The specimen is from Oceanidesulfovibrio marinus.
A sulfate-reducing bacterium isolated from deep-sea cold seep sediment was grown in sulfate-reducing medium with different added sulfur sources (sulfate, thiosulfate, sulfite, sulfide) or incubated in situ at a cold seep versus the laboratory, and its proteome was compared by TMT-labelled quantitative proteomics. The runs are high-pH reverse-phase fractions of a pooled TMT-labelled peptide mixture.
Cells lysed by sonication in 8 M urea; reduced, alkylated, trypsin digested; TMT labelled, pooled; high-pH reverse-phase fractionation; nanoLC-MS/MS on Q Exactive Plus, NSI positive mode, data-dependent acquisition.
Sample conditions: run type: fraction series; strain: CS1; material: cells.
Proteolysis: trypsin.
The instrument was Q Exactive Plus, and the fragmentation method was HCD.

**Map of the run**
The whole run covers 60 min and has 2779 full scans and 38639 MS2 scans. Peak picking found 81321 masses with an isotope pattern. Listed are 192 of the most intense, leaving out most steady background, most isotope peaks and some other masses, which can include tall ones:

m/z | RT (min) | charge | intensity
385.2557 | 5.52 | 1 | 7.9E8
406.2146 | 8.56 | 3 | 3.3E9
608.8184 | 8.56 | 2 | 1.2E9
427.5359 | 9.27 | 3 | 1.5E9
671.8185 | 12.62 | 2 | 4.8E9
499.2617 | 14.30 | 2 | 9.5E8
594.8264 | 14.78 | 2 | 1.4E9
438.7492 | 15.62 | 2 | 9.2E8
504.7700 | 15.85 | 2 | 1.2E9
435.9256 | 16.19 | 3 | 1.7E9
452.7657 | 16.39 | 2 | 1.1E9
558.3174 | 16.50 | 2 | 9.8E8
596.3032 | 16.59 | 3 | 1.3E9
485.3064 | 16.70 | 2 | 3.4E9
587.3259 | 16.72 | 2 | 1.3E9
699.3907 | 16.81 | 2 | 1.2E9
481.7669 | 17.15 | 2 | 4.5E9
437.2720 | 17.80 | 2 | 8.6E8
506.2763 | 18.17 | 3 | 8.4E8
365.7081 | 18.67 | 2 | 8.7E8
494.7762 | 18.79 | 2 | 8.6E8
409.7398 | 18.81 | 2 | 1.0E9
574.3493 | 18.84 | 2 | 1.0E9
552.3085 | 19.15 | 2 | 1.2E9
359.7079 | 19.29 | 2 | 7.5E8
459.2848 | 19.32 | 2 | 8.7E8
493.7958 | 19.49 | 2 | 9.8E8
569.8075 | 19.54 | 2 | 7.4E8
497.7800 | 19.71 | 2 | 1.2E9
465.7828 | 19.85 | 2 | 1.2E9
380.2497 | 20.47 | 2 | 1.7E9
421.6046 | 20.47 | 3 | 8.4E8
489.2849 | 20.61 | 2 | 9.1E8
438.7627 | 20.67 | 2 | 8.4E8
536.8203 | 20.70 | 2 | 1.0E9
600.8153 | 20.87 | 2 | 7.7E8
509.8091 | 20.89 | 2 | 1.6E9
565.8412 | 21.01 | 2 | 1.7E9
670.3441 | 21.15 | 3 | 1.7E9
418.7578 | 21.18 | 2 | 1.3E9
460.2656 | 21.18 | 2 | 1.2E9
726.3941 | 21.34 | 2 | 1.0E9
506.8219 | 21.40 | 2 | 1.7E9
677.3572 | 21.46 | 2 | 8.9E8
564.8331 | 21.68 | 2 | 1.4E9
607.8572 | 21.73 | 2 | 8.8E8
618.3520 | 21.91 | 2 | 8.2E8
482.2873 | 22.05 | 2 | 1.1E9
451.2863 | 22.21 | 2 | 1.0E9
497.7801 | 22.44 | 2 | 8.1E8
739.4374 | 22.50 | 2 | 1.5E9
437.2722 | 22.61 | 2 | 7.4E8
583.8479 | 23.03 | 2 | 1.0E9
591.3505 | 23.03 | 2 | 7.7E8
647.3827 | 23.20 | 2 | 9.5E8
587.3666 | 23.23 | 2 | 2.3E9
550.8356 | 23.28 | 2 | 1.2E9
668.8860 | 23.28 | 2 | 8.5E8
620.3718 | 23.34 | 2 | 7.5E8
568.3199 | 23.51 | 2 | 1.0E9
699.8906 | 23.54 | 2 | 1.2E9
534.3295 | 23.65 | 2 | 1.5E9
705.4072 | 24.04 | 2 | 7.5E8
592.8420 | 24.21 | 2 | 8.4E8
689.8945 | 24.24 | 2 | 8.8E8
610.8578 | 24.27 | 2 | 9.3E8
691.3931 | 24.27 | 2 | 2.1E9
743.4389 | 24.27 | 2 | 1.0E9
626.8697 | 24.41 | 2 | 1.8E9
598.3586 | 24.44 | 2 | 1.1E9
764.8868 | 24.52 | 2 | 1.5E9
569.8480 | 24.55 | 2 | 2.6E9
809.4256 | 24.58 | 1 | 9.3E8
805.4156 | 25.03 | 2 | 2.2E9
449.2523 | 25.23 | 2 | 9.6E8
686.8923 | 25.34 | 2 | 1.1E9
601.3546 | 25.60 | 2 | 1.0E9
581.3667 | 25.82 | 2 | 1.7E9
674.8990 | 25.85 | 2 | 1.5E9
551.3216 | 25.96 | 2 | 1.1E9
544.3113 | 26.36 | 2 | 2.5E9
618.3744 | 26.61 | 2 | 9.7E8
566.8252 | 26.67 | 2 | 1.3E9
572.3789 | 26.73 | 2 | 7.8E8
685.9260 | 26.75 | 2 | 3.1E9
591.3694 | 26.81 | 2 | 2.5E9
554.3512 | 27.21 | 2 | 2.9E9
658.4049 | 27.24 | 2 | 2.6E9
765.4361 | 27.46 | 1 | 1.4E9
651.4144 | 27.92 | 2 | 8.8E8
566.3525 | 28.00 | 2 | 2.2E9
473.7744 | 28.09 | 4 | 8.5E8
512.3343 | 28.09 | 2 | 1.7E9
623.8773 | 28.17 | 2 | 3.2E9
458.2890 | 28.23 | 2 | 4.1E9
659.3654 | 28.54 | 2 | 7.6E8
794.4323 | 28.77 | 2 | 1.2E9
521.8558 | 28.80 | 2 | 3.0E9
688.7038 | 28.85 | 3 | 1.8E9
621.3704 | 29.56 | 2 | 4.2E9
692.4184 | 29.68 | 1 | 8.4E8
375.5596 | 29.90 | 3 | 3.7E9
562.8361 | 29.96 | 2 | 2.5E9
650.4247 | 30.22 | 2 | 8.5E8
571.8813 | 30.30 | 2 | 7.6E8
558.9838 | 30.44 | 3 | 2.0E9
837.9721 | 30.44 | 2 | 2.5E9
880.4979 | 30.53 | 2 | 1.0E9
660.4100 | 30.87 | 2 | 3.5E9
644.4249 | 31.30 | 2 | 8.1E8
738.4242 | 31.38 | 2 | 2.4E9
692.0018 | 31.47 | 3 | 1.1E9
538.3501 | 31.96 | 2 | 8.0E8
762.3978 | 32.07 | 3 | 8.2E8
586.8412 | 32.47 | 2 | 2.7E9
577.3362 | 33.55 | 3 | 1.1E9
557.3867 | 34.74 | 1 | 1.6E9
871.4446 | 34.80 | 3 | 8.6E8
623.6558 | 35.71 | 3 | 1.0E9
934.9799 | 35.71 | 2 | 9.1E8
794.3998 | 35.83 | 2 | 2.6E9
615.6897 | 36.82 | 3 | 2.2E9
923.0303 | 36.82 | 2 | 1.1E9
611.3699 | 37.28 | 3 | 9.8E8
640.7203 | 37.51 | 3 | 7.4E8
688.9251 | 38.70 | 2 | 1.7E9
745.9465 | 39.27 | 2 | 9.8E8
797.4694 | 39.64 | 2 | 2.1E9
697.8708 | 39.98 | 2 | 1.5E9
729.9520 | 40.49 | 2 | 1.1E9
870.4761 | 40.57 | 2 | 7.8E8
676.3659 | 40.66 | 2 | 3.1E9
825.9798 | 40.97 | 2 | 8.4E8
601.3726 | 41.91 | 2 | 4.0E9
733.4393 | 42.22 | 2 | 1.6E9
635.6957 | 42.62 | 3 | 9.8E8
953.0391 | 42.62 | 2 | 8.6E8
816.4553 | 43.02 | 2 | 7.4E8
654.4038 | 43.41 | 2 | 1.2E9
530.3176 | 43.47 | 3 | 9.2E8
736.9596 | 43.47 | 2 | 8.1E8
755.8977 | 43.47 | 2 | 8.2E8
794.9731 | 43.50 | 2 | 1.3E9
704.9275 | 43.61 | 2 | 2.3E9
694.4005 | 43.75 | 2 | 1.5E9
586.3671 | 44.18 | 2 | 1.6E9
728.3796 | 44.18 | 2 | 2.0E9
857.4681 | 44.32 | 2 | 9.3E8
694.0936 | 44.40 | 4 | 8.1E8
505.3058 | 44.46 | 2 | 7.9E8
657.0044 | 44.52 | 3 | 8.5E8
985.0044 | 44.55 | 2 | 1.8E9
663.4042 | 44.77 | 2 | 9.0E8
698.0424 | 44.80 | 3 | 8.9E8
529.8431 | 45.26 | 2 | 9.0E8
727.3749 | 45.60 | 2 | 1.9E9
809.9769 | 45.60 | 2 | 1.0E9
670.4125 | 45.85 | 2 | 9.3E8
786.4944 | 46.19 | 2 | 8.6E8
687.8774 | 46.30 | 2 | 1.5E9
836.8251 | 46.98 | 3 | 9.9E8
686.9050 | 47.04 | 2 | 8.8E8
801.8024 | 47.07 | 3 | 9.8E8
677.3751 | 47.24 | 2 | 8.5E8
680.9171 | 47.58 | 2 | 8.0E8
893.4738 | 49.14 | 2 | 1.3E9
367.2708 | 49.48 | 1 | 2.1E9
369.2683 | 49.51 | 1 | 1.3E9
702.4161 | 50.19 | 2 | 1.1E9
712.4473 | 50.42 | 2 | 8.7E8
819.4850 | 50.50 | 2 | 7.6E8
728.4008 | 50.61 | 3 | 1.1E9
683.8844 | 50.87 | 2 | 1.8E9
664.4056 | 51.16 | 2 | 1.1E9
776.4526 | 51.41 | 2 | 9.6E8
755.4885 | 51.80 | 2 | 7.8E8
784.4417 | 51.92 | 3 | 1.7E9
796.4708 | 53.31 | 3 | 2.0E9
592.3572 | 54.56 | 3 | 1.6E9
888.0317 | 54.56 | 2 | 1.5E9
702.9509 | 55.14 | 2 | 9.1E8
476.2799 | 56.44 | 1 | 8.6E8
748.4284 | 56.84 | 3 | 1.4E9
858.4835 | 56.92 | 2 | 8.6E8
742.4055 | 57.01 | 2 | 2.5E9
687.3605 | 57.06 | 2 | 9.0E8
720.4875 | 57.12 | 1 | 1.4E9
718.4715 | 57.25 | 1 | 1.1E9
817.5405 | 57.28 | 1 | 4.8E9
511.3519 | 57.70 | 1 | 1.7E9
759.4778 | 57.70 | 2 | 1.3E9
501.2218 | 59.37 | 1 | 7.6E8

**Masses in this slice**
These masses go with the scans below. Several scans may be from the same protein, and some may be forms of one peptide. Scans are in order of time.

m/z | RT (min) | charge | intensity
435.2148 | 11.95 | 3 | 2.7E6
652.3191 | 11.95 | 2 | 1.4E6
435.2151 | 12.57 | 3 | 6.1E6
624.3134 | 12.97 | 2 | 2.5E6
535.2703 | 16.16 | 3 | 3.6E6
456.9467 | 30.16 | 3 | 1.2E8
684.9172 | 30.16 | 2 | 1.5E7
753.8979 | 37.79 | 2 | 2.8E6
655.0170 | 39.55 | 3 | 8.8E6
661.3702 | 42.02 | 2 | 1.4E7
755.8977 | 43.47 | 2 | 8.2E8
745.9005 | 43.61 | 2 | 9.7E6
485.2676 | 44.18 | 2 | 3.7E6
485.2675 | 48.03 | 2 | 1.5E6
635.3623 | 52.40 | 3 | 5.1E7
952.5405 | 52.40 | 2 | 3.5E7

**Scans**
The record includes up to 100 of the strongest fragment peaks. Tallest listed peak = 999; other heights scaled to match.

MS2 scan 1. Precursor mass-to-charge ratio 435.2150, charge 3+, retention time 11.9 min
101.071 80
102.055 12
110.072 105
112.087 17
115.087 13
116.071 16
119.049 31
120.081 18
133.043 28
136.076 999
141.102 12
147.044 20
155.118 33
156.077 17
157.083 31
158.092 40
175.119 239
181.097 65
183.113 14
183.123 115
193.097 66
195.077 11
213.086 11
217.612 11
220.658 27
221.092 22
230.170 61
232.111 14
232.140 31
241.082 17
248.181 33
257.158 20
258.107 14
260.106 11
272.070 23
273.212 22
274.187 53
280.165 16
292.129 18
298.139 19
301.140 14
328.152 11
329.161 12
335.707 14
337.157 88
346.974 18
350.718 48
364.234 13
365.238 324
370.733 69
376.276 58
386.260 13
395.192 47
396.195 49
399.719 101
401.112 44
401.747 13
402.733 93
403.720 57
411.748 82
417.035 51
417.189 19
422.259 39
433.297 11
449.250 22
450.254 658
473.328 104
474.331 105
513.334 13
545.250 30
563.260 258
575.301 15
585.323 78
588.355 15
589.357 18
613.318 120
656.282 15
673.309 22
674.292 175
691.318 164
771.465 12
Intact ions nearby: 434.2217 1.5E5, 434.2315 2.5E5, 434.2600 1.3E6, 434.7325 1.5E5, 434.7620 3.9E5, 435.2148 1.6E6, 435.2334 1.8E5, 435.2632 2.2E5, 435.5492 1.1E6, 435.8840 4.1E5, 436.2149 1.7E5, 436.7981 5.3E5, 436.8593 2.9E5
Assignment: [+229.1629]-YGYQEC[+57.0215]VR - 0.99
Protein: ABC transporter ATP-binding protein (DQK91_11760, A0A6P1ZJG6)
Fragment ions: 101.071 immonium Q | 102.055 immonium E | 112.087 immonium R-NH3 | 133.043 immonium C(cam) | 136.076 immonium Y | 158.092 y1-NH3 | 175.119 y1 | 193.097 internal GY-CO | 217.612 y3(2+) | 221.092 internal GY | 230.170 cleaved tag | 232.111 internal C[+57.0215]V-CO | 257.158 y2-NH3 | 258.107 internal QE | 260.106 internal C[+57.0215]V | 274.187 y2 | 292.129 internal YQ | 337.157 y5-H2O(2+) | 365.238 a1 | 417.189 y3-NH3 | 422.259 a2 | 450.254 b2 | 545.250 y4-H2O | 563.260 y4 | 585.323 a3 | 613.318 b3 | 673.309 y5-H2O | 674.292 y5-NH3 | 691.318 y5

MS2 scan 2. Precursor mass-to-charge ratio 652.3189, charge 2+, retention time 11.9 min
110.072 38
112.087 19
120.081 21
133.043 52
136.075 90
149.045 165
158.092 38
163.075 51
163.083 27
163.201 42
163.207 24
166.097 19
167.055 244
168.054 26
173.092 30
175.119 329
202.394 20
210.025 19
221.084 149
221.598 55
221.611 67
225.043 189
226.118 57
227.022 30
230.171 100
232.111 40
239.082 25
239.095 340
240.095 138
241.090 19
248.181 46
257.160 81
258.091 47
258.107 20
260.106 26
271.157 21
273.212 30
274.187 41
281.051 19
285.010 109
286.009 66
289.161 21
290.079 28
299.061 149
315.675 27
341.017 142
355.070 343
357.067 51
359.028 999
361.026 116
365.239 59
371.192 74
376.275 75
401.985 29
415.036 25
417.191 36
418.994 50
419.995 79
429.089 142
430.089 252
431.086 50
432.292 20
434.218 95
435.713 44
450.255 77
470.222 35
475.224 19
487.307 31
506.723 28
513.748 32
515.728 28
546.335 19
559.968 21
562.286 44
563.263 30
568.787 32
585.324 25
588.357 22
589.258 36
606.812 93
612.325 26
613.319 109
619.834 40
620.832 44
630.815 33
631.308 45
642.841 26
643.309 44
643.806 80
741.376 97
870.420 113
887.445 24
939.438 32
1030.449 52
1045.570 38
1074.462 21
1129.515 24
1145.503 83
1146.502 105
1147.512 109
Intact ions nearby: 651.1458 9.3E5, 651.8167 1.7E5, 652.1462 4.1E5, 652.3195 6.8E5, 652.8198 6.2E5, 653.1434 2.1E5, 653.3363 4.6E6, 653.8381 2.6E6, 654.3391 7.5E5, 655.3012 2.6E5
Same neutral mass as scan 1, at another charge and at about the same time. The peaks in common include that scan's b2, b3, y1, y2 and y4.
Assignment: [+229.1629]-YGYQEC[+57.0215]VR - 0.99
Protein: ABC transporter ATP-binding protein (DQK91_11760, A0A6P1ZJG6)
Fragment ions: 112.087 immonium R-NH3 | 133.043 immonium C(cam) | 136.075 immonium Y | 158.092 y1-NH3 | 175.119 y1 | 230.171 cleaved tag | 257.160 y2-NH3 | 274.187 y2 | 365.239 a1 | 417.191 y3-NH3 | 434.218 y3 | 450.255 b2 | 563.263 y4 | 585.324 a3 | 613.319 b3 | 643.309 precursor-H2O(2+) | 643.806 precursor-NH3(2+) | 741.376 b4 | 870.420 b5 | 1030.449 b6 | 1129.515 b7

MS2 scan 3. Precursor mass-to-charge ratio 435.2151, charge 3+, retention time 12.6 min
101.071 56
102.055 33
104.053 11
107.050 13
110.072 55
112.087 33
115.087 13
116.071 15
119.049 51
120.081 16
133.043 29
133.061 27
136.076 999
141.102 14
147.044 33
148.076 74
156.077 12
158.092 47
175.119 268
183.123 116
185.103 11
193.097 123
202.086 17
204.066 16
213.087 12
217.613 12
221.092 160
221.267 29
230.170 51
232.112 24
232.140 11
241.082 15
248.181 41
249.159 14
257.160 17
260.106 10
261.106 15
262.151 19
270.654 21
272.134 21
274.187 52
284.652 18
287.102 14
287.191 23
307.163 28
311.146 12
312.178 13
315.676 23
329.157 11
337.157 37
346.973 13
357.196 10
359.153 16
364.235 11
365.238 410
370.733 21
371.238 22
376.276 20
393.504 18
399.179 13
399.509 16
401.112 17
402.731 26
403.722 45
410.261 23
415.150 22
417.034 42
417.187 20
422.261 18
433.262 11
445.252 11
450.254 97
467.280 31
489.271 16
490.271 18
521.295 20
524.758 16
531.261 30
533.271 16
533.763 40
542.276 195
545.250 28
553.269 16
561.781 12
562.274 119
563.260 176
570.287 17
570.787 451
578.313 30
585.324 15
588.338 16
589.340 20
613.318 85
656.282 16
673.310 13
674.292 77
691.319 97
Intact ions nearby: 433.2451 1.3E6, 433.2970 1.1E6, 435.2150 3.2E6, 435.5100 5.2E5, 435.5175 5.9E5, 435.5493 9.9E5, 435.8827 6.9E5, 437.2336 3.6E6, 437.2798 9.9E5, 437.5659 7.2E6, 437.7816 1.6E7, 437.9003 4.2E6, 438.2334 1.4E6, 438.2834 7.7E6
Same neutral mass as scan 2, at another charge. The peaks in common include that scan's b2, b3, y1, y2 and y4.
Assignment: [+229.1629]-YGYQEC[+57.0215]VR - 0.99
Protein: ABC transporter ATP-binding protein (DQK91_11760, A0A6P1ZJG6)
Fragment ions: 101.071 immonium Q | 102.055 immonium E | 112.087 immonium R-NH3 | 133.043 immonium C(cam) | 136.076 immonium Y | 158.092 y1-NH3 | 175.119 y1 | 193.097 internal GY-CO | 217.613 y3(2+) | 221.092 internal GY | 230.170 cleaved tag | 232.112 internal C[+57.0215]V-CO | 257.160 y2-NH3 | 260.106 internal C[+57.0215]V | 274.187 y2 | 337.157 y5-H2O(2+) | 365.238 a1 | 417.187 y3-NH3 | 422.261 a2 | 450.254 b2 | 545.250 y4-H2O | 563.260 y4 | 585.324 a3 | 613.318 b3 | 673.310 y5-H2O | 674.292 y5-NH3 | 691.319 y5

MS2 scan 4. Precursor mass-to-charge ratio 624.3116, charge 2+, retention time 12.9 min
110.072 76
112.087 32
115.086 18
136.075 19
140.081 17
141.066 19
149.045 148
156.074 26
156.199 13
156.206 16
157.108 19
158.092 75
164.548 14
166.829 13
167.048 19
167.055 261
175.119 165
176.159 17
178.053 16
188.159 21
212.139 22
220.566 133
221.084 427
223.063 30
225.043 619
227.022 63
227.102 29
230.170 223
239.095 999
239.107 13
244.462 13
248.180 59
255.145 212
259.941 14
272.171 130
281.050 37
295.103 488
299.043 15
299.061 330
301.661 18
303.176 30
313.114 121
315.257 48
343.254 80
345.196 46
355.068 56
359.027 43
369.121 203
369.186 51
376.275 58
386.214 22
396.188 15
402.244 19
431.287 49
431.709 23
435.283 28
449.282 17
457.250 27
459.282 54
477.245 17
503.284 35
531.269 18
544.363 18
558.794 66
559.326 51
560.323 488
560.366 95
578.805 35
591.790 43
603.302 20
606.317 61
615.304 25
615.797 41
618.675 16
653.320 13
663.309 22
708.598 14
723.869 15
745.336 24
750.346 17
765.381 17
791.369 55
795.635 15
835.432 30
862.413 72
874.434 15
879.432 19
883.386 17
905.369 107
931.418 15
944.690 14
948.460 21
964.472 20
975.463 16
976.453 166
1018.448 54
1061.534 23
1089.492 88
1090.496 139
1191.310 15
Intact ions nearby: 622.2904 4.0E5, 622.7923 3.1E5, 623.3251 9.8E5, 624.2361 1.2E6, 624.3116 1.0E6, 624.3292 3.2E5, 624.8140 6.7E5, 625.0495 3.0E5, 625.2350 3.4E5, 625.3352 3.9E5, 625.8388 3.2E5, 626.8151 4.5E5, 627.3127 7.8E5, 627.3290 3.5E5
Assignment: [+229.1629]-LC[+57.0215]C[+57.0215]QANPR - 0.99
Protein: ABC transporter ATP-binding protein (DQK91_11760, A0A6P1ZJG6)
Fragment ions: 112.087 immonium R-NH3 | 157.108 y1-H2O | 158.092 y1-NH3 | 175.119 y1 | 230.170 cleaved tag | 255.145 y2-NH3 | 272.171 y2 | 315.257 a1 | 343.254 b1 | 369.186 y3-NH3 | 386.214 y3 | 457.250 y4 | 503.284 b2 | 615.304 precursor-H2O(2+) | 615.797 precursor-NH3(2+) | 663.309 b3 | 745.336 y6 | 791.369 b4 | 862.413 b5 | 905.369 y7 | 948.460 a6 | 976.453 b6

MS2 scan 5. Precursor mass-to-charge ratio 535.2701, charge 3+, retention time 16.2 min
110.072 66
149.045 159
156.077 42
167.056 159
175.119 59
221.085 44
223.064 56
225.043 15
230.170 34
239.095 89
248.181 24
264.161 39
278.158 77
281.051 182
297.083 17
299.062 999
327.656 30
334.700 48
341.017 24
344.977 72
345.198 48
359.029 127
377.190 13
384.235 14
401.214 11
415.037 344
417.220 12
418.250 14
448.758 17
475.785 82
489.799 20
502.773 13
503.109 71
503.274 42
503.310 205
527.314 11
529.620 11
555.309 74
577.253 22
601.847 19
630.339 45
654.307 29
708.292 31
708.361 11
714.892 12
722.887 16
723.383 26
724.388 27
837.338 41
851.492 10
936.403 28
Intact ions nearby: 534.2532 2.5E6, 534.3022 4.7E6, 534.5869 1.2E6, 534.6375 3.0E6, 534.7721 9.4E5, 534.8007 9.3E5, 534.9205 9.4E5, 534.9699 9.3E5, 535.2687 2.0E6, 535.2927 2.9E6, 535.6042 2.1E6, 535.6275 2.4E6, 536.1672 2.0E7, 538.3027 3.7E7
Assignment: [+229.1629]-TSHLVEMC[+57.0215]GQGR - 0.90
Protein: ABC transporter ATP-binding protein (DQK91_11760, A0A6P1ZJG6)
Fragment ions: 110.072 immonium H | 175.119 y1 | 230.170 cleaved tag | 278.158 b3(2+) | 334.700 b4(2+) | 384.235 b5(2+) | 417.220 y4 | 418.250 b2 | 448.758 b6(2+) | 527.314 a3 | 555.309 b3 | 577.253 y5 | 708.292 y6 | 837.338 y7 | 936.403 y8

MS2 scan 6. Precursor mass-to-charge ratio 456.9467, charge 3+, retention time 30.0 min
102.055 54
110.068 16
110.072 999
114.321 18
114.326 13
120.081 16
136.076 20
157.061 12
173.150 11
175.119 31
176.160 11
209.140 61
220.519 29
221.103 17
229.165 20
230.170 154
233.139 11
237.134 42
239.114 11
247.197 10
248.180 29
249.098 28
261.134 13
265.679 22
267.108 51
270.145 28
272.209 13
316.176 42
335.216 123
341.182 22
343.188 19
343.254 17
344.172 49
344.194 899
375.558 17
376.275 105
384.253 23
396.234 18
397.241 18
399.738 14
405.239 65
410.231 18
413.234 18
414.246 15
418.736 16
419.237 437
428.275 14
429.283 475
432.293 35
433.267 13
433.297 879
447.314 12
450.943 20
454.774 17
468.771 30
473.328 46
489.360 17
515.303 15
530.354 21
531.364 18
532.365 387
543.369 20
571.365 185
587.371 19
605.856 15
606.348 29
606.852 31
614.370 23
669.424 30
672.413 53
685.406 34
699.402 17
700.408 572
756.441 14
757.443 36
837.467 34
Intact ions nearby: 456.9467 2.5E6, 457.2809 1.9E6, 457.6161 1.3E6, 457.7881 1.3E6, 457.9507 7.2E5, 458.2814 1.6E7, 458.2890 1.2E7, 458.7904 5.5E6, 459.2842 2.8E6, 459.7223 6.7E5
Assignment: [+229.1629]-DILEHVGK[+229.1629] - 0.98
Protein: ABC transporter ATP-binding protein (DQK91_11760, A0A6P1ZJG6)
Fragment ions: 102.055 immonium E | 110.072 immonium H | 209.140 internal HV-CO | 230.170 cleaved tag | 237.134 internal HV | 239.114 internal EH-CO | 249.098 internal EH-H2O | 267.108 internal EH | 335.216 y4(2+) | 376.275 y1 | 399.738 y5(2+) | 410.231 b5-H2O(2+) | 419.237 b5(2+) | 433.297 y2 | 450.943 precursor-H2O(3+) | 468.771 b6(2+) | 532.365 y3 | 543.369 a3 | 571.365 b3 | 669.424 y4 | 672.413 a4 | 700.408 b4 | 837.467 b5

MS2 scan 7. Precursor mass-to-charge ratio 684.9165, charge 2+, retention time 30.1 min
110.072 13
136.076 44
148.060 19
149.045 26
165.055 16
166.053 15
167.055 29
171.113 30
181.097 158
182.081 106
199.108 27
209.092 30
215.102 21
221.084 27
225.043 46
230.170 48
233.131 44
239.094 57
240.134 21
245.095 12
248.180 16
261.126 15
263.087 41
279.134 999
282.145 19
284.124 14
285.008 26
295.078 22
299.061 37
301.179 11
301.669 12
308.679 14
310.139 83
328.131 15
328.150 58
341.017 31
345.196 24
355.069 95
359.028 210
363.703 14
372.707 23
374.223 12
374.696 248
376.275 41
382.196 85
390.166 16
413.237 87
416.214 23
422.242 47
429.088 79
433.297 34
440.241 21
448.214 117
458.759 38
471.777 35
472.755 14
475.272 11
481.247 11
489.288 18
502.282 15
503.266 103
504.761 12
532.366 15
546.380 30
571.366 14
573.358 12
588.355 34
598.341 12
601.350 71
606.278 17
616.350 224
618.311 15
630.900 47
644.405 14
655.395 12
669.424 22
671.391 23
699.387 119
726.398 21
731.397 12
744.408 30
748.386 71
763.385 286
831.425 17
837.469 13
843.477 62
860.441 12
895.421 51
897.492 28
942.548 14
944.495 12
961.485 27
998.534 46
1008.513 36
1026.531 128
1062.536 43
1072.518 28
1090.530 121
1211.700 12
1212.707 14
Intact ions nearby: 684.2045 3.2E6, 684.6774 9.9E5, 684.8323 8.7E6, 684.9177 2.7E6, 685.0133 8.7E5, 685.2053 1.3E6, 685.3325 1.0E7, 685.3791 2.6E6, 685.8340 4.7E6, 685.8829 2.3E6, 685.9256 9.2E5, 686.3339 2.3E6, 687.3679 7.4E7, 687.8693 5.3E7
The same neutral mass as scan 6, in a different charge state and at about the same time. Recurring here: that scan's b3, b5, y1, y2, y3 and y4.
Assignment: [+229.1629]-DILEHVGK[+229.1629] - 0.90
Protein: ABC transporter ATP-binding protein (DQK91_11760, A0A6P1ZJG6)
Fragment ions: 110.072 immonium H | 230.170 cleaved tag | 345.196 b1 | 376.275 y1 | 433.297 y2 | 532.366 y3 | 571.366 b3 | 669.424 y4 | 837.469 b5
Probable second peptide in the scan: [+229.1629]-ASNVM[+15.9949]M[+15.9949]IVDE (2+, m/z 685.33): 148.060 y1 | 263.087 y2 | 502.282 b3 | 601.350 b4 | 748.386 b5 | 895.421 b6

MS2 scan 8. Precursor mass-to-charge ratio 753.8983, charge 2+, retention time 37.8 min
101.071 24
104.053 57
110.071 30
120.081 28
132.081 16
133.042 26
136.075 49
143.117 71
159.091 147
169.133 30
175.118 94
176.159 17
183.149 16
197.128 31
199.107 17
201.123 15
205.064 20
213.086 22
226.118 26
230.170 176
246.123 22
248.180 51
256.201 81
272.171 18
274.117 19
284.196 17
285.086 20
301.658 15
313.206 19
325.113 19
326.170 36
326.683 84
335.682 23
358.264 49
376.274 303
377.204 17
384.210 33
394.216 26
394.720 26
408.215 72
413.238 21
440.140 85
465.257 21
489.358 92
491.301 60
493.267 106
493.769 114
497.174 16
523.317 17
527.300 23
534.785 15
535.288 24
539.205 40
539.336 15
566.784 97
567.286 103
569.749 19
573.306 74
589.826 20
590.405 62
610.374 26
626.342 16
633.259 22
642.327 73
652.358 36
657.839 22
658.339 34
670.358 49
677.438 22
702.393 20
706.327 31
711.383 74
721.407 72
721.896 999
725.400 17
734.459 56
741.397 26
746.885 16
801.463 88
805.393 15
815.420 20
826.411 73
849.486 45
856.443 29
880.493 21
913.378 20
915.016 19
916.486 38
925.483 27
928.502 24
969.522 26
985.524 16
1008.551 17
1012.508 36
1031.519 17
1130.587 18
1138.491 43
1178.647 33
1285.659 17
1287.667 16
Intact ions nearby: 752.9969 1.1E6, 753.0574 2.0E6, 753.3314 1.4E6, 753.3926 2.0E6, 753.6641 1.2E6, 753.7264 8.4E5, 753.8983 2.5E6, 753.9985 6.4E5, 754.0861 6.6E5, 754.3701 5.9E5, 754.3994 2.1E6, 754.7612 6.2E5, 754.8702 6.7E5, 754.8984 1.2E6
Assignment: [+229.1629]-M[+15.9949]VDDVPSMVLR - 0.90
Protein: protein-tyrosine-phosphatase (E8L03_20190, A0ABX6NKJ1)
Fragment ions: 104.053 immonium M | 175.118 y1 | 230.170 cleaved tag | 377.204 b1 | 527.300 b3-CH4SO | 642.327 b4-CH4SO | 702.393 y6 | 706.327 b4 | 721.896 precursor-CH4SO(2+) | 741.397 b5-CH4SO | 801.463 y7 | 805.393 b5 | 916.486 y8 | 925.483 b7-CH4SO | 1031.519 y9 | 1130.587 y10

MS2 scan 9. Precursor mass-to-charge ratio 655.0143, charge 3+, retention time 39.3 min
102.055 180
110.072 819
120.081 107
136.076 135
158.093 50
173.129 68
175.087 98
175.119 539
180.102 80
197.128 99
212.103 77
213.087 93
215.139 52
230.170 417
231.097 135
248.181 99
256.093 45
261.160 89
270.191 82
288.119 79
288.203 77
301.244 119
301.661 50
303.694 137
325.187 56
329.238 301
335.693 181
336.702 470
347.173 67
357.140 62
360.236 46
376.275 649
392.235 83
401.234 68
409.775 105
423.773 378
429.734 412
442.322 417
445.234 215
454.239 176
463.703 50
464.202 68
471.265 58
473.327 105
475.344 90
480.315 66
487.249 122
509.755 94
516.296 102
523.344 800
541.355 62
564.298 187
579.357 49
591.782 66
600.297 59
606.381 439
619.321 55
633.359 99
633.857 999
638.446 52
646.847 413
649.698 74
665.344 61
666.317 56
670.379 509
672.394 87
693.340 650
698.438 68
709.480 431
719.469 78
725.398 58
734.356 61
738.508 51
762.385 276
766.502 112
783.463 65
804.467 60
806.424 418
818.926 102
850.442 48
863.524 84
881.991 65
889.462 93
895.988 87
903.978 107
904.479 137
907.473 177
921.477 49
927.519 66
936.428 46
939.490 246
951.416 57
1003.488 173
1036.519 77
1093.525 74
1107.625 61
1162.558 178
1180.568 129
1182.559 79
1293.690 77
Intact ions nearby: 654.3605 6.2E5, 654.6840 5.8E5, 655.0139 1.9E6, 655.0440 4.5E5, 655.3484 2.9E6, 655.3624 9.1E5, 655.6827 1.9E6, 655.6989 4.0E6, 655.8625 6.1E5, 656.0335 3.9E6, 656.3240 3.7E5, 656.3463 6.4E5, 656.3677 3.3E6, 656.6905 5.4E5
Assignment: [+229.1629]-GNYEITEGSIM[+15.9949]FK[+229.1629] - 0.99
Protein: ABC transporter ATP-binding protein (DQK91_11760, A0A6P1ZJG6)
Fragment ions: 102.055 immonium E | 120.081 immonium F | 136.076 immonium Y | 230.170 cleaved tag | 288.119 internal TEG | 303.694 y3-CH4SO(2+) | 335.693 y3(2+) | 360.236 y4-CH4SO(2+) | 376.275 y1 | 392.235 y4(2+) | 401.234 b2 | 523.344 y2 | 564.298 b3 | 606.381 y3-CH4SO | 665.344 a4 | 670.379 y3 | 693.340 b4 | 719.469 y4-CH4SO | 783.463 y4 | 806.424 b5 | 863.524 y6-CH4SO | 889.462 b6-H2O | 907.473 b6 | 927.519 y6 | 1036.519 b7 | 1162.558 b9-H2O | 1180.568 b9

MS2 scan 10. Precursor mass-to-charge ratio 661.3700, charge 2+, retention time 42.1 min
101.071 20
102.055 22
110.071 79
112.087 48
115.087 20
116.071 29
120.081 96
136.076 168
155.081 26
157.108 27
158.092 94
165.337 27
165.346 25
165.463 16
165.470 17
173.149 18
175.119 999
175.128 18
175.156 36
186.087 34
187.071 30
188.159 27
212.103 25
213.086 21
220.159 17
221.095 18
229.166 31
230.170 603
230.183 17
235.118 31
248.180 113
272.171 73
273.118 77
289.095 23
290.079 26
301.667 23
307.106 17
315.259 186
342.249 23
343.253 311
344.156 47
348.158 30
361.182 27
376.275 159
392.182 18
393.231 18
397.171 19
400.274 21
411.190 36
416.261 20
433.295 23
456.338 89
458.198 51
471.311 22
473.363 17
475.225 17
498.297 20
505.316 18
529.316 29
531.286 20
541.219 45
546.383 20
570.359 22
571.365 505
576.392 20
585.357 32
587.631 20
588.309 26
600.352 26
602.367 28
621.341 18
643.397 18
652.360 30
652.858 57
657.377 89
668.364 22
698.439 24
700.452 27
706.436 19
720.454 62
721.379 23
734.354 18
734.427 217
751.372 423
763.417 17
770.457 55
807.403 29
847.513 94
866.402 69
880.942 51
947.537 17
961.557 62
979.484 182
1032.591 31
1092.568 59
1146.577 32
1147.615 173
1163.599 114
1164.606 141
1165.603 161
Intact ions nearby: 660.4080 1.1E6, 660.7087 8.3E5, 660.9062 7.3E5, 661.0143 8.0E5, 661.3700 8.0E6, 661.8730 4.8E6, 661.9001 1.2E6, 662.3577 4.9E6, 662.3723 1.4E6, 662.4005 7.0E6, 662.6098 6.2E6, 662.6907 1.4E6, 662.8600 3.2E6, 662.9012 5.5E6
Assignment: [+229.1629]-ILDYINADR - 0.99
Protein: ABC transporter ATP-binding protein (DQK91_11760, A0A6P1ZJG6)
Fragment ions: 112.087 immonium R-NH3 | 136.076 immonium Y | 157.108 y1-H2O | 158.092 y1-NH3 | 175.119 y1 | 186.087 internal NA | 187.071 internal AD | 230.170 cleaved tag | 273.118 y2-NH3 | 315.259 a1 | 343.253 b1 | 344.156 y3-NH3 | 361.182 y3 | 392.182 internal LDY | 456.338 b2 | 458.198 y4-NH3 | 475.225 y4 | 571.365 b3 | 588.309 y5 | 652.360 precursor-H2O(2+) | 652.858 precursor-NH3(2+) | 706.436 a4 | 734.427 b4 | 751.372 y6 | 847.513 b5 | 866.402 y7 | 961.557 b6 | 979.484 y8 | 1032.591 b7 | 1147.615 b8

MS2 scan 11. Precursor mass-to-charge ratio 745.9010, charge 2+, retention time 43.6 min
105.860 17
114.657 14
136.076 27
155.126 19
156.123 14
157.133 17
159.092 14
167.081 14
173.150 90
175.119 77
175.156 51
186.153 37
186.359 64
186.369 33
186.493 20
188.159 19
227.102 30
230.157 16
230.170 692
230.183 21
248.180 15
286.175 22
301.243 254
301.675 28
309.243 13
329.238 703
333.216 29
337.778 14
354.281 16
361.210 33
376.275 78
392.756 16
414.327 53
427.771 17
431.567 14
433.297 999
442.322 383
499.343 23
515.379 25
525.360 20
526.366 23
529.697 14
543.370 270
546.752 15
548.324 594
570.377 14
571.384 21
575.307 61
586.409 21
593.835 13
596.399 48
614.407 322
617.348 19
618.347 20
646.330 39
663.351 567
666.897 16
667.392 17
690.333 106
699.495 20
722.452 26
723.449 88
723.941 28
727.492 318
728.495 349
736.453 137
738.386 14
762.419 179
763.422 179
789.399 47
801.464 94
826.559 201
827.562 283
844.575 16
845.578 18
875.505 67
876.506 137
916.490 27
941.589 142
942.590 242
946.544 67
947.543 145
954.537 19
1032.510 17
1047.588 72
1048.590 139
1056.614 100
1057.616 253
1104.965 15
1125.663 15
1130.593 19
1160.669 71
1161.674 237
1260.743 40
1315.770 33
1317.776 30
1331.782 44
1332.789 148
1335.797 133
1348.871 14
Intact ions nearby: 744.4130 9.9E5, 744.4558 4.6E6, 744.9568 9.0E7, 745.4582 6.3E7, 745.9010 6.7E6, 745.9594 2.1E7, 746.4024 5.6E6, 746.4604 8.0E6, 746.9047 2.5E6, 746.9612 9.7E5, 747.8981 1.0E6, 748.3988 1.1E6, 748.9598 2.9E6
Relative to scan 8, this peptide measures about 15.99 Da lighter. Shared peaks include that scan's y1, y7, y8 and y10. Shifted by that mass: that scan's b1 to 361.210, b4 to 690.333, b5 to 789.399.
Assignment: [+229.1629]-MVDDVPSMVLR - 0.90
Protein: protein-tyrosine-phosphatase (E8L03_20190, A0ABX6NKJ1)
Fragment ions: 175.119 y1 | 230.170 cleaved tag | 333.216 a1 | 361.210 b1 | 575.307 b3 | 690.333 b4 | 789.399 b5 | 801.464 y7 | 916.490 y8 | 1130.593 y10

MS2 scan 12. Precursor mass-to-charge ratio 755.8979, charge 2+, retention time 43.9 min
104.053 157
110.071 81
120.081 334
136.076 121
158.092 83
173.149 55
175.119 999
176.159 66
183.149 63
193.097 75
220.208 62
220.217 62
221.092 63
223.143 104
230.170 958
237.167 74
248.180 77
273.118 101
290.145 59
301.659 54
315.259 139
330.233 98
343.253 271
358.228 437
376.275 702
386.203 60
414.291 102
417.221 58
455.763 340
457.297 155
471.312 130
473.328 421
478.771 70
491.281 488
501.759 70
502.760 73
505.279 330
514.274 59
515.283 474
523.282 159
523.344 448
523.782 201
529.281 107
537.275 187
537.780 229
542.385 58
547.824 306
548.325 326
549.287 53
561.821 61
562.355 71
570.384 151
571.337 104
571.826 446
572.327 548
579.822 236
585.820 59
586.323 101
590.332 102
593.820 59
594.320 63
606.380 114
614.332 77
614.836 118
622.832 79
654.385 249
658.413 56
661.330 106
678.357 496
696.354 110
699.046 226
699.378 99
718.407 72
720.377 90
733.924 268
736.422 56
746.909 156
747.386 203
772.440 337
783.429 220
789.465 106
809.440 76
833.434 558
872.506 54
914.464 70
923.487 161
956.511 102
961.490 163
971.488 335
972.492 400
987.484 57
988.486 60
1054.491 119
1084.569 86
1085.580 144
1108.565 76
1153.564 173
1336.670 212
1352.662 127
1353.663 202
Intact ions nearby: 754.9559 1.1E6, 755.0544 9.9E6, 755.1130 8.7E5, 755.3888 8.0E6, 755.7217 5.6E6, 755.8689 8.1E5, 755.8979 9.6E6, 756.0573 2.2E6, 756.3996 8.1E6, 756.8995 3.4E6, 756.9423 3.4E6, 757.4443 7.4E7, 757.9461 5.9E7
Assignment: [+229.1629]-QVNFDQFLDR - 0.99
Protein: ABC transporter ATP-binding protein (DQK91_11760, A0A6P1ZJG6)
Fragment ions: 120.081 immonium F | 158.092 y1-NH3 | 175.119 y1 | 230.170 cleaved tag | 273.118 y2-NH3 | 290.145 y2 | 330.233 a1 | 358.228 b1 | 386.203 y3-NH3 | 457.297 b2 | 571.337 b3 | 661.330 y5-NH3 | 678.357 y5 | 718.407 b4 | 747.386 precursor-NH3(2+) | 833.434 b5 | 961.490 b6 | 1054.491 y8 | 1108.565 b7 | 1153.564 y9 | 1336.670 b9

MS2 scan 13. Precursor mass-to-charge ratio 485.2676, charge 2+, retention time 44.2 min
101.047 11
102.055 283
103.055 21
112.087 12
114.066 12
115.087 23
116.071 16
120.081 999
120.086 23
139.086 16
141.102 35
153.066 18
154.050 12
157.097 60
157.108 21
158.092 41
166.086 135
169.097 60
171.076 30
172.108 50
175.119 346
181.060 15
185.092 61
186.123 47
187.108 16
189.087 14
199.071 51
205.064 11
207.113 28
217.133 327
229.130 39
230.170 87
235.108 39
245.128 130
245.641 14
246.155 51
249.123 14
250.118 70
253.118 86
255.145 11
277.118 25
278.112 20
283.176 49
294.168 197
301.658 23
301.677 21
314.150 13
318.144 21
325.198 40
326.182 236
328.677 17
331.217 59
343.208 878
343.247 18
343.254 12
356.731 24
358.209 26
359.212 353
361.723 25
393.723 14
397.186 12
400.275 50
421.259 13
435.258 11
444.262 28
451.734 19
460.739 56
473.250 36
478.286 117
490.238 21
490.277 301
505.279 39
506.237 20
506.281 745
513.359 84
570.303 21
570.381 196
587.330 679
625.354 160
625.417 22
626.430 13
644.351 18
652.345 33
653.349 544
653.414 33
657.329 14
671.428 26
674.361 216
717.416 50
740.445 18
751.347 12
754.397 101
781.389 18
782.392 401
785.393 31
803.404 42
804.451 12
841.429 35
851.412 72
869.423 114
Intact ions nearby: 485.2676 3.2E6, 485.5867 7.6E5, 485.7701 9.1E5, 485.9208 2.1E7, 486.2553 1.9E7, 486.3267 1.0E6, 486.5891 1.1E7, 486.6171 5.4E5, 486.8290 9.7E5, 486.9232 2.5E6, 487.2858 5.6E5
Assignment: [+229.1629]-LGIGM[+15.9949]SF - 0.80
Protein: ABC transporter ATP-binding protein (DQK91_11760, A0A6P1ZJG6), if the peptide is right
Fragment ions: 120.081 immonium F | 166.086 y1 | 230.170 cleaved tag | 235.108 y2-H2O | 253.118 y2 | 343.254 b1 | 400.275 b2 | 513.359 b3 | 570.381 b4 | 653.414 b5-CH4SO | 717.416 b5 | 740.445 b6-CH4SO | 804.451 b6

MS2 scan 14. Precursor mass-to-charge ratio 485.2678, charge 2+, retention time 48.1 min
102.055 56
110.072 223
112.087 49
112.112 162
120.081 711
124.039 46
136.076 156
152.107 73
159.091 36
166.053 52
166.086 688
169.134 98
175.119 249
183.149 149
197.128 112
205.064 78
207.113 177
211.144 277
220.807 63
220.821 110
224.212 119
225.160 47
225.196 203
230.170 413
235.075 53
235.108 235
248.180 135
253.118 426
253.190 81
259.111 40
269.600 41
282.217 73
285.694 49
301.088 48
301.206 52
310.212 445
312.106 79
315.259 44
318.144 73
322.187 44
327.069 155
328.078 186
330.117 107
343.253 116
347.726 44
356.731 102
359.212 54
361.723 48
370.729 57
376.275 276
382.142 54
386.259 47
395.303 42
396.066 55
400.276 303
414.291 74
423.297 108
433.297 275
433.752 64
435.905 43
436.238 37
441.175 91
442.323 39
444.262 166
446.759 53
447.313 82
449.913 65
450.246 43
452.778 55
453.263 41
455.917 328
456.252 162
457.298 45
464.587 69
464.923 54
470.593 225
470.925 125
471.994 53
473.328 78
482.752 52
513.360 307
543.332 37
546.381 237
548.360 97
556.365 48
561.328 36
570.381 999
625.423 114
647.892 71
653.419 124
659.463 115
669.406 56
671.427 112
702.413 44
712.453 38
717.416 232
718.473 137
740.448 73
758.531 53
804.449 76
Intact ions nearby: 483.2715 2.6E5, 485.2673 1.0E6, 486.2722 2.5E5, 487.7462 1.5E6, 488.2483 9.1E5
Assignment: [+229.1629]-LGIGM[+15.9949]SF - 0.99
Protein: ABC transporter ATP-binding protein (DQK91_11760, A0A6P1ZJG6)
Fragment ions: 120.081 immonium F | 166.086 y1 | 230.170 cleaved tag | 235.108 y2-H2O | 253.118 y2 | 315.259 a1 | 343.253 b1 | 382.142 y3-H2O | 400.276 b2 | 513.360 b3 | 570.381 b4 | 653.419 b5-CH4SO | 717.416 b5 | 740.448 b6-CH4SO | 804.449 b6

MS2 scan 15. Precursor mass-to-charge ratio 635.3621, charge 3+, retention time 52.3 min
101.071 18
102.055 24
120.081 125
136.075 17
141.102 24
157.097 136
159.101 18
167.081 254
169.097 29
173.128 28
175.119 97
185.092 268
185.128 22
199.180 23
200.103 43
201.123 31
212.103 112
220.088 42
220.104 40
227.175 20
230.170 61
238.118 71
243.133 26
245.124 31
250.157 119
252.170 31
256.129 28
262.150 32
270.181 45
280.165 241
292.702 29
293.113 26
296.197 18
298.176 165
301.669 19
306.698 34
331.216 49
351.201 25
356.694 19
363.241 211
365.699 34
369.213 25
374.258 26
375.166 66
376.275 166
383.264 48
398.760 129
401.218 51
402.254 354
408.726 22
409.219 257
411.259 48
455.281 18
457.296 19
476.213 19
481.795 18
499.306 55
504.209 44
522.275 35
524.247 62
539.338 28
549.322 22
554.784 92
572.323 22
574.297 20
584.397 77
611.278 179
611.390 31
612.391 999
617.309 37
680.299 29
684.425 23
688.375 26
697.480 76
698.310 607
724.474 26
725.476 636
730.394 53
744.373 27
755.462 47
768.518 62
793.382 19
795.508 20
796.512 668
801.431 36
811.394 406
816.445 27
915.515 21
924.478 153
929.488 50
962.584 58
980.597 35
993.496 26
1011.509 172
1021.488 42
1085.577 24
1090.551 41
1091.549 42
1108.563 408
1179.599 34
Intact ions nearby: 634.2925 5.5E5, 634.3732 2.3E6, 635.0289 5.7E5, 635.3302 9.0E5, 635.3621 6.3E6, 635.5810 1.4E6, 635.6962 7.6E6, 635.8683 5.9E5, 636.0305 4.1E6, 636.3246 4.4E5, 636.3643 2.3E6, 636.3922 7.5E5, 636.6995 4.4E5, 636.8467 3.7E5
Assignment: [+229.1629]-TAPILAPSLLSSDFSR - 0.99
Protein: Ribulose-phosphate 3-epimerase (rpe, A0ABX6NH85)
Fragment ions: 120.081 immonium F | 141.102 internal AP-CO | 157.097 internal PS-CO | 167.081 internal PS-H2O | 169.097 internal AP | 173.128 internal SL-CO | 175.119 y1 | 185.092 internal PS | 185.128 internal LA | 199.180 internal IL-CO | 201.123 internal SL | 227.175 internal IL | 230.170 cleaved tag | 238.118 internal APS-H2O | 245.124 y2-NH3 | 256.129 internal APS | 262.150 y2 | 280.165 internal PSL-H2O | 298.176 internal PSL | 331.216 b1 | 369.213 internal LAPS | 374.258 a2 | 402.254 b2 | 409.219 y3 | 411.259 internal PSLL | 499.306 b3 | 524.247 y4 | 554.784 y10(2+) | 584.397 a4 | 611.278 y5 | 612.391 b4 | 680.299 y6-H2O | 697.480 a5 | 698.310 y6 | 725.476 b5 | 768.518 a6 | 793.382 y7-H2O | 796.512 b6 | 811.394 y7 | 924.478 y8 | 962.584 b8-H2O | 980.597 b8 | 993.496 y9-H2O | 1011.509 y9 | 1090.551 y10-H2O | 1091.549 y10-H2O M+1 | 1108.563 y10 | 1179.599 y11

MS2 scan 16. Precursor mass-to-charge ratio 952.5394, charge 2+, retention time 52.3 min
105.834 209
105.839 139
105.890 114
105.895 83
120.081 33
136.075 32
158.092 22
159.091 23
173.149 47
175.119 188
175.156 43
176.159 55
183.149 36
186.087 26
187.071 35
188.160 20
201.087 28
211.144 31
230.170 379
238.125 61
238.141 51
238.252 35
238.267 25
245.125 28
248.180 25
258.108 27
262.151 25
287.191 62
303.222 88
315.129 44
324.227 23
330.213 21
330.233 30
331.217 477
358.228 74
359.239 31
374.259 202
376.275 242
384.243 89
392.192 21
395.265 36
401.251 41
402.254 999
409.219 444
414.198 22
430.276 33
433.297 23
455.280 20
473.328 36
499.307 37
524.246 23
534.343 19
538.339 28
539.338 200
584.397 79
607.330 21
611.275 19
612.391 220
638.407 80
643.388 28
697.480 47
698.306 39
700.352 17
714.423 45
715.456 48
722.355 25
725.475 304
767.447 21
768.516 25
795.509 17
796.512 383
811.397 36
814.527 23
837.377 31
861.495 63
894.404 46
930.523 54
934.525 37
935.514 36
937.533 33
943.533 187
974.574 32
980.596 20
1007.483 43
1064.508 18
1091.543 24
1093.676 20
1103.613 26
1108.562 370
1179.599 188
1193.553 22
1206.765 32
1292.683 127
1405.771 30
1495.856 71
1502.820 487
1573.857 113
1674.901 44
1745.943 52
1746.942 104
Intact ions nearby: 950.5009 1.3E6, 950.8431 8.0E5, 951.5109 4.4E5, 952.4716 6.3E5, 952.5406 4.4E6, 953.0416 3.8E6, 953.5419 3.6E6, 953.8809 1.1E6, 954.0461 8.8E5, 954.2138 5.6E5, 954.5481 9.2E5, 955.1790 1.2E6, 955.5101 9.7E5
The same neutral mass as scan 15, at another charge and at about the same time. The peaks in common include that scan's y2, y3, y4, y5, y6, y7, y10 and y11.
Assignment: [+229.1629]-TAPILAPSLLSSDFSR - 0.99
Protein: Ribulose-phosphate 3-epimerase (rpe, A0ABX6NH85)
Fragment ions: 120.081 immonium F | 158.092 y1-NH3 | 175.119 y1 | 183.149 internal PI-CO | 211.144 internal PI | 230.170 cleaved tag | 245.125 y2-NH3 | 262.151 y2 | 303.222 a1 | 324.227 internal PIL | 331.217 b1 | 374.259 a2 | 384.243 b2-H2O | 392.192 y3-NH3 | 395.265 internal APIL | 402.254 b2 | 409.219 y3 | 499.307 b3 | 524.246 y4 | 584.397 a4 | 611.275 y5 | 612.391 b4 | 697.480 a5 | 698.306 y6 | 725.475 b5 | 768.516 a6 | 796.512 b6 | 811.397 y7 | 943.533 precursor-H2O(2+) | 980.596 b8 | 1091.543 y10-NH3 | 1093.676 b9 | 1108.562 y10 | 1179.599 y11 | 1206.765 b10 | 1292.683 y12 | 1405.771 y13 | 1495.856 b13 | 1502.820 y14 | 1573.857 y15

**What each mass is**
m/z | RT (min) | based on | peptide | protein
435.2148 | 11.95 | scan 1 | [+229.1629]-YGYQEC[+57.0215]VR | ABC transporter ATP-binding protein (A0A6P1ZJG6)
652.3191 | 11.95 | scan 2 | [+229.1629]-YGYQEC[+57.0215]VR | ABC transporter ATP-binding protein (A0A6P1ZJG6)
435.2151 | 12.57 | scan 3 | [+229.1629]-YGYQEC[+57.0215]VR | ABC transporter ATP-binding protein (A0A6P1ZJG6)
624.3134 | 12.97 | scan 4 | [+229.1629]-LC[+57.0215]C[+57.0215]QANPR | ABC transporter ATP-binding protein (A0A6P1ZJG6)
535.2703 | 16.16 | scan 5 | [+229.1629]-TSHLVEMC[+57.0215]GQGR | ABC transporter ATP-binding protein (A0A6P1ZJG6)
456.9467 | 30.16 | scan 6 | [+229.1629]-DILEHVGK[+229.1629] | ABC transporter ATP-binding protein (A0A6P1ZJG6)
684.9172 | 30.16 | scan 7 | [+229.1629]-DILEHVGK[+229.1629] | ABC transporter ATP-binding protein (A0A6P1ZJG6)
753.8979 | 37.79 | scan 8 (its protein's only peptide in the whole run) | [+229.1629]-M[+15.9949]VDDVPSMVLR | protein-tyrosine-phosphatase (A0ABX6NKJ1) (rests on one peptide)
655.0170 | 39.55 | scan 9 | [+229.1629]-GNYEITEGSIM[+15.9949]FK[+229.1629] | ABC transporter ATP-binding protein (A0A6P1ZJG6)
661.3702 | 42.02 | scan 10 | [+229.1629]-ILDYINADR | ABC transporter ATP-binding protein (A0A6P1ZJG6)
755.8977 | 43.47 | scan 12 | [+229.1629]-QVNFDQFLDR | ABC transporter ATP-binding protein (A0A6P1ZJG6)
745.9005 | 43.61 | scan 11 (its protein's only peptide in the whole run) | [+229.1629]-MVDDVPSMVLR | protein-tyrosine-phosphatase (A0ABX6NKJ1) (rests on one peptide)
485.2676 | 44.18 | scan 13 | [+229.1629]-LGIGM[+15.9949]SF (uncertain) | ABC transporter ATP-binding protein (A0A6P1ZJG6), if the peptide is right
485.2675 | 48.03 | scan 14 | [+229.1629]-LGIGM[+15.9949]SF | ABC transporter ATP-binding protein (A0A6P1ZJG6)
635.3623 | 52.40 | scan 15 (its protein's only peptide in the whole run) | [+229.1629]-TAPILAPSLLSSDFSR | rpe (rests on one peptide)
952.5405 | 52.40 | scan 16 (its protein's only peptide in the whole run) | [+229.1629]-TAPILAPSLLSSDFSR | rpe (rests on one peptide)

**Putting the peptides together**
- Scans 1, 2, 3, 4, 5, 6, 7, 9, 10, 12 and 14: 8 peptides of ABC transporter ATP-binding protein (DQK91_11760, A0A6P1ZJG6). These scans cover residues 51-63, 78-84, 95-106, 116-125, 209-217 and 226-249 of its 252 residues. Scan 13 may belong here too.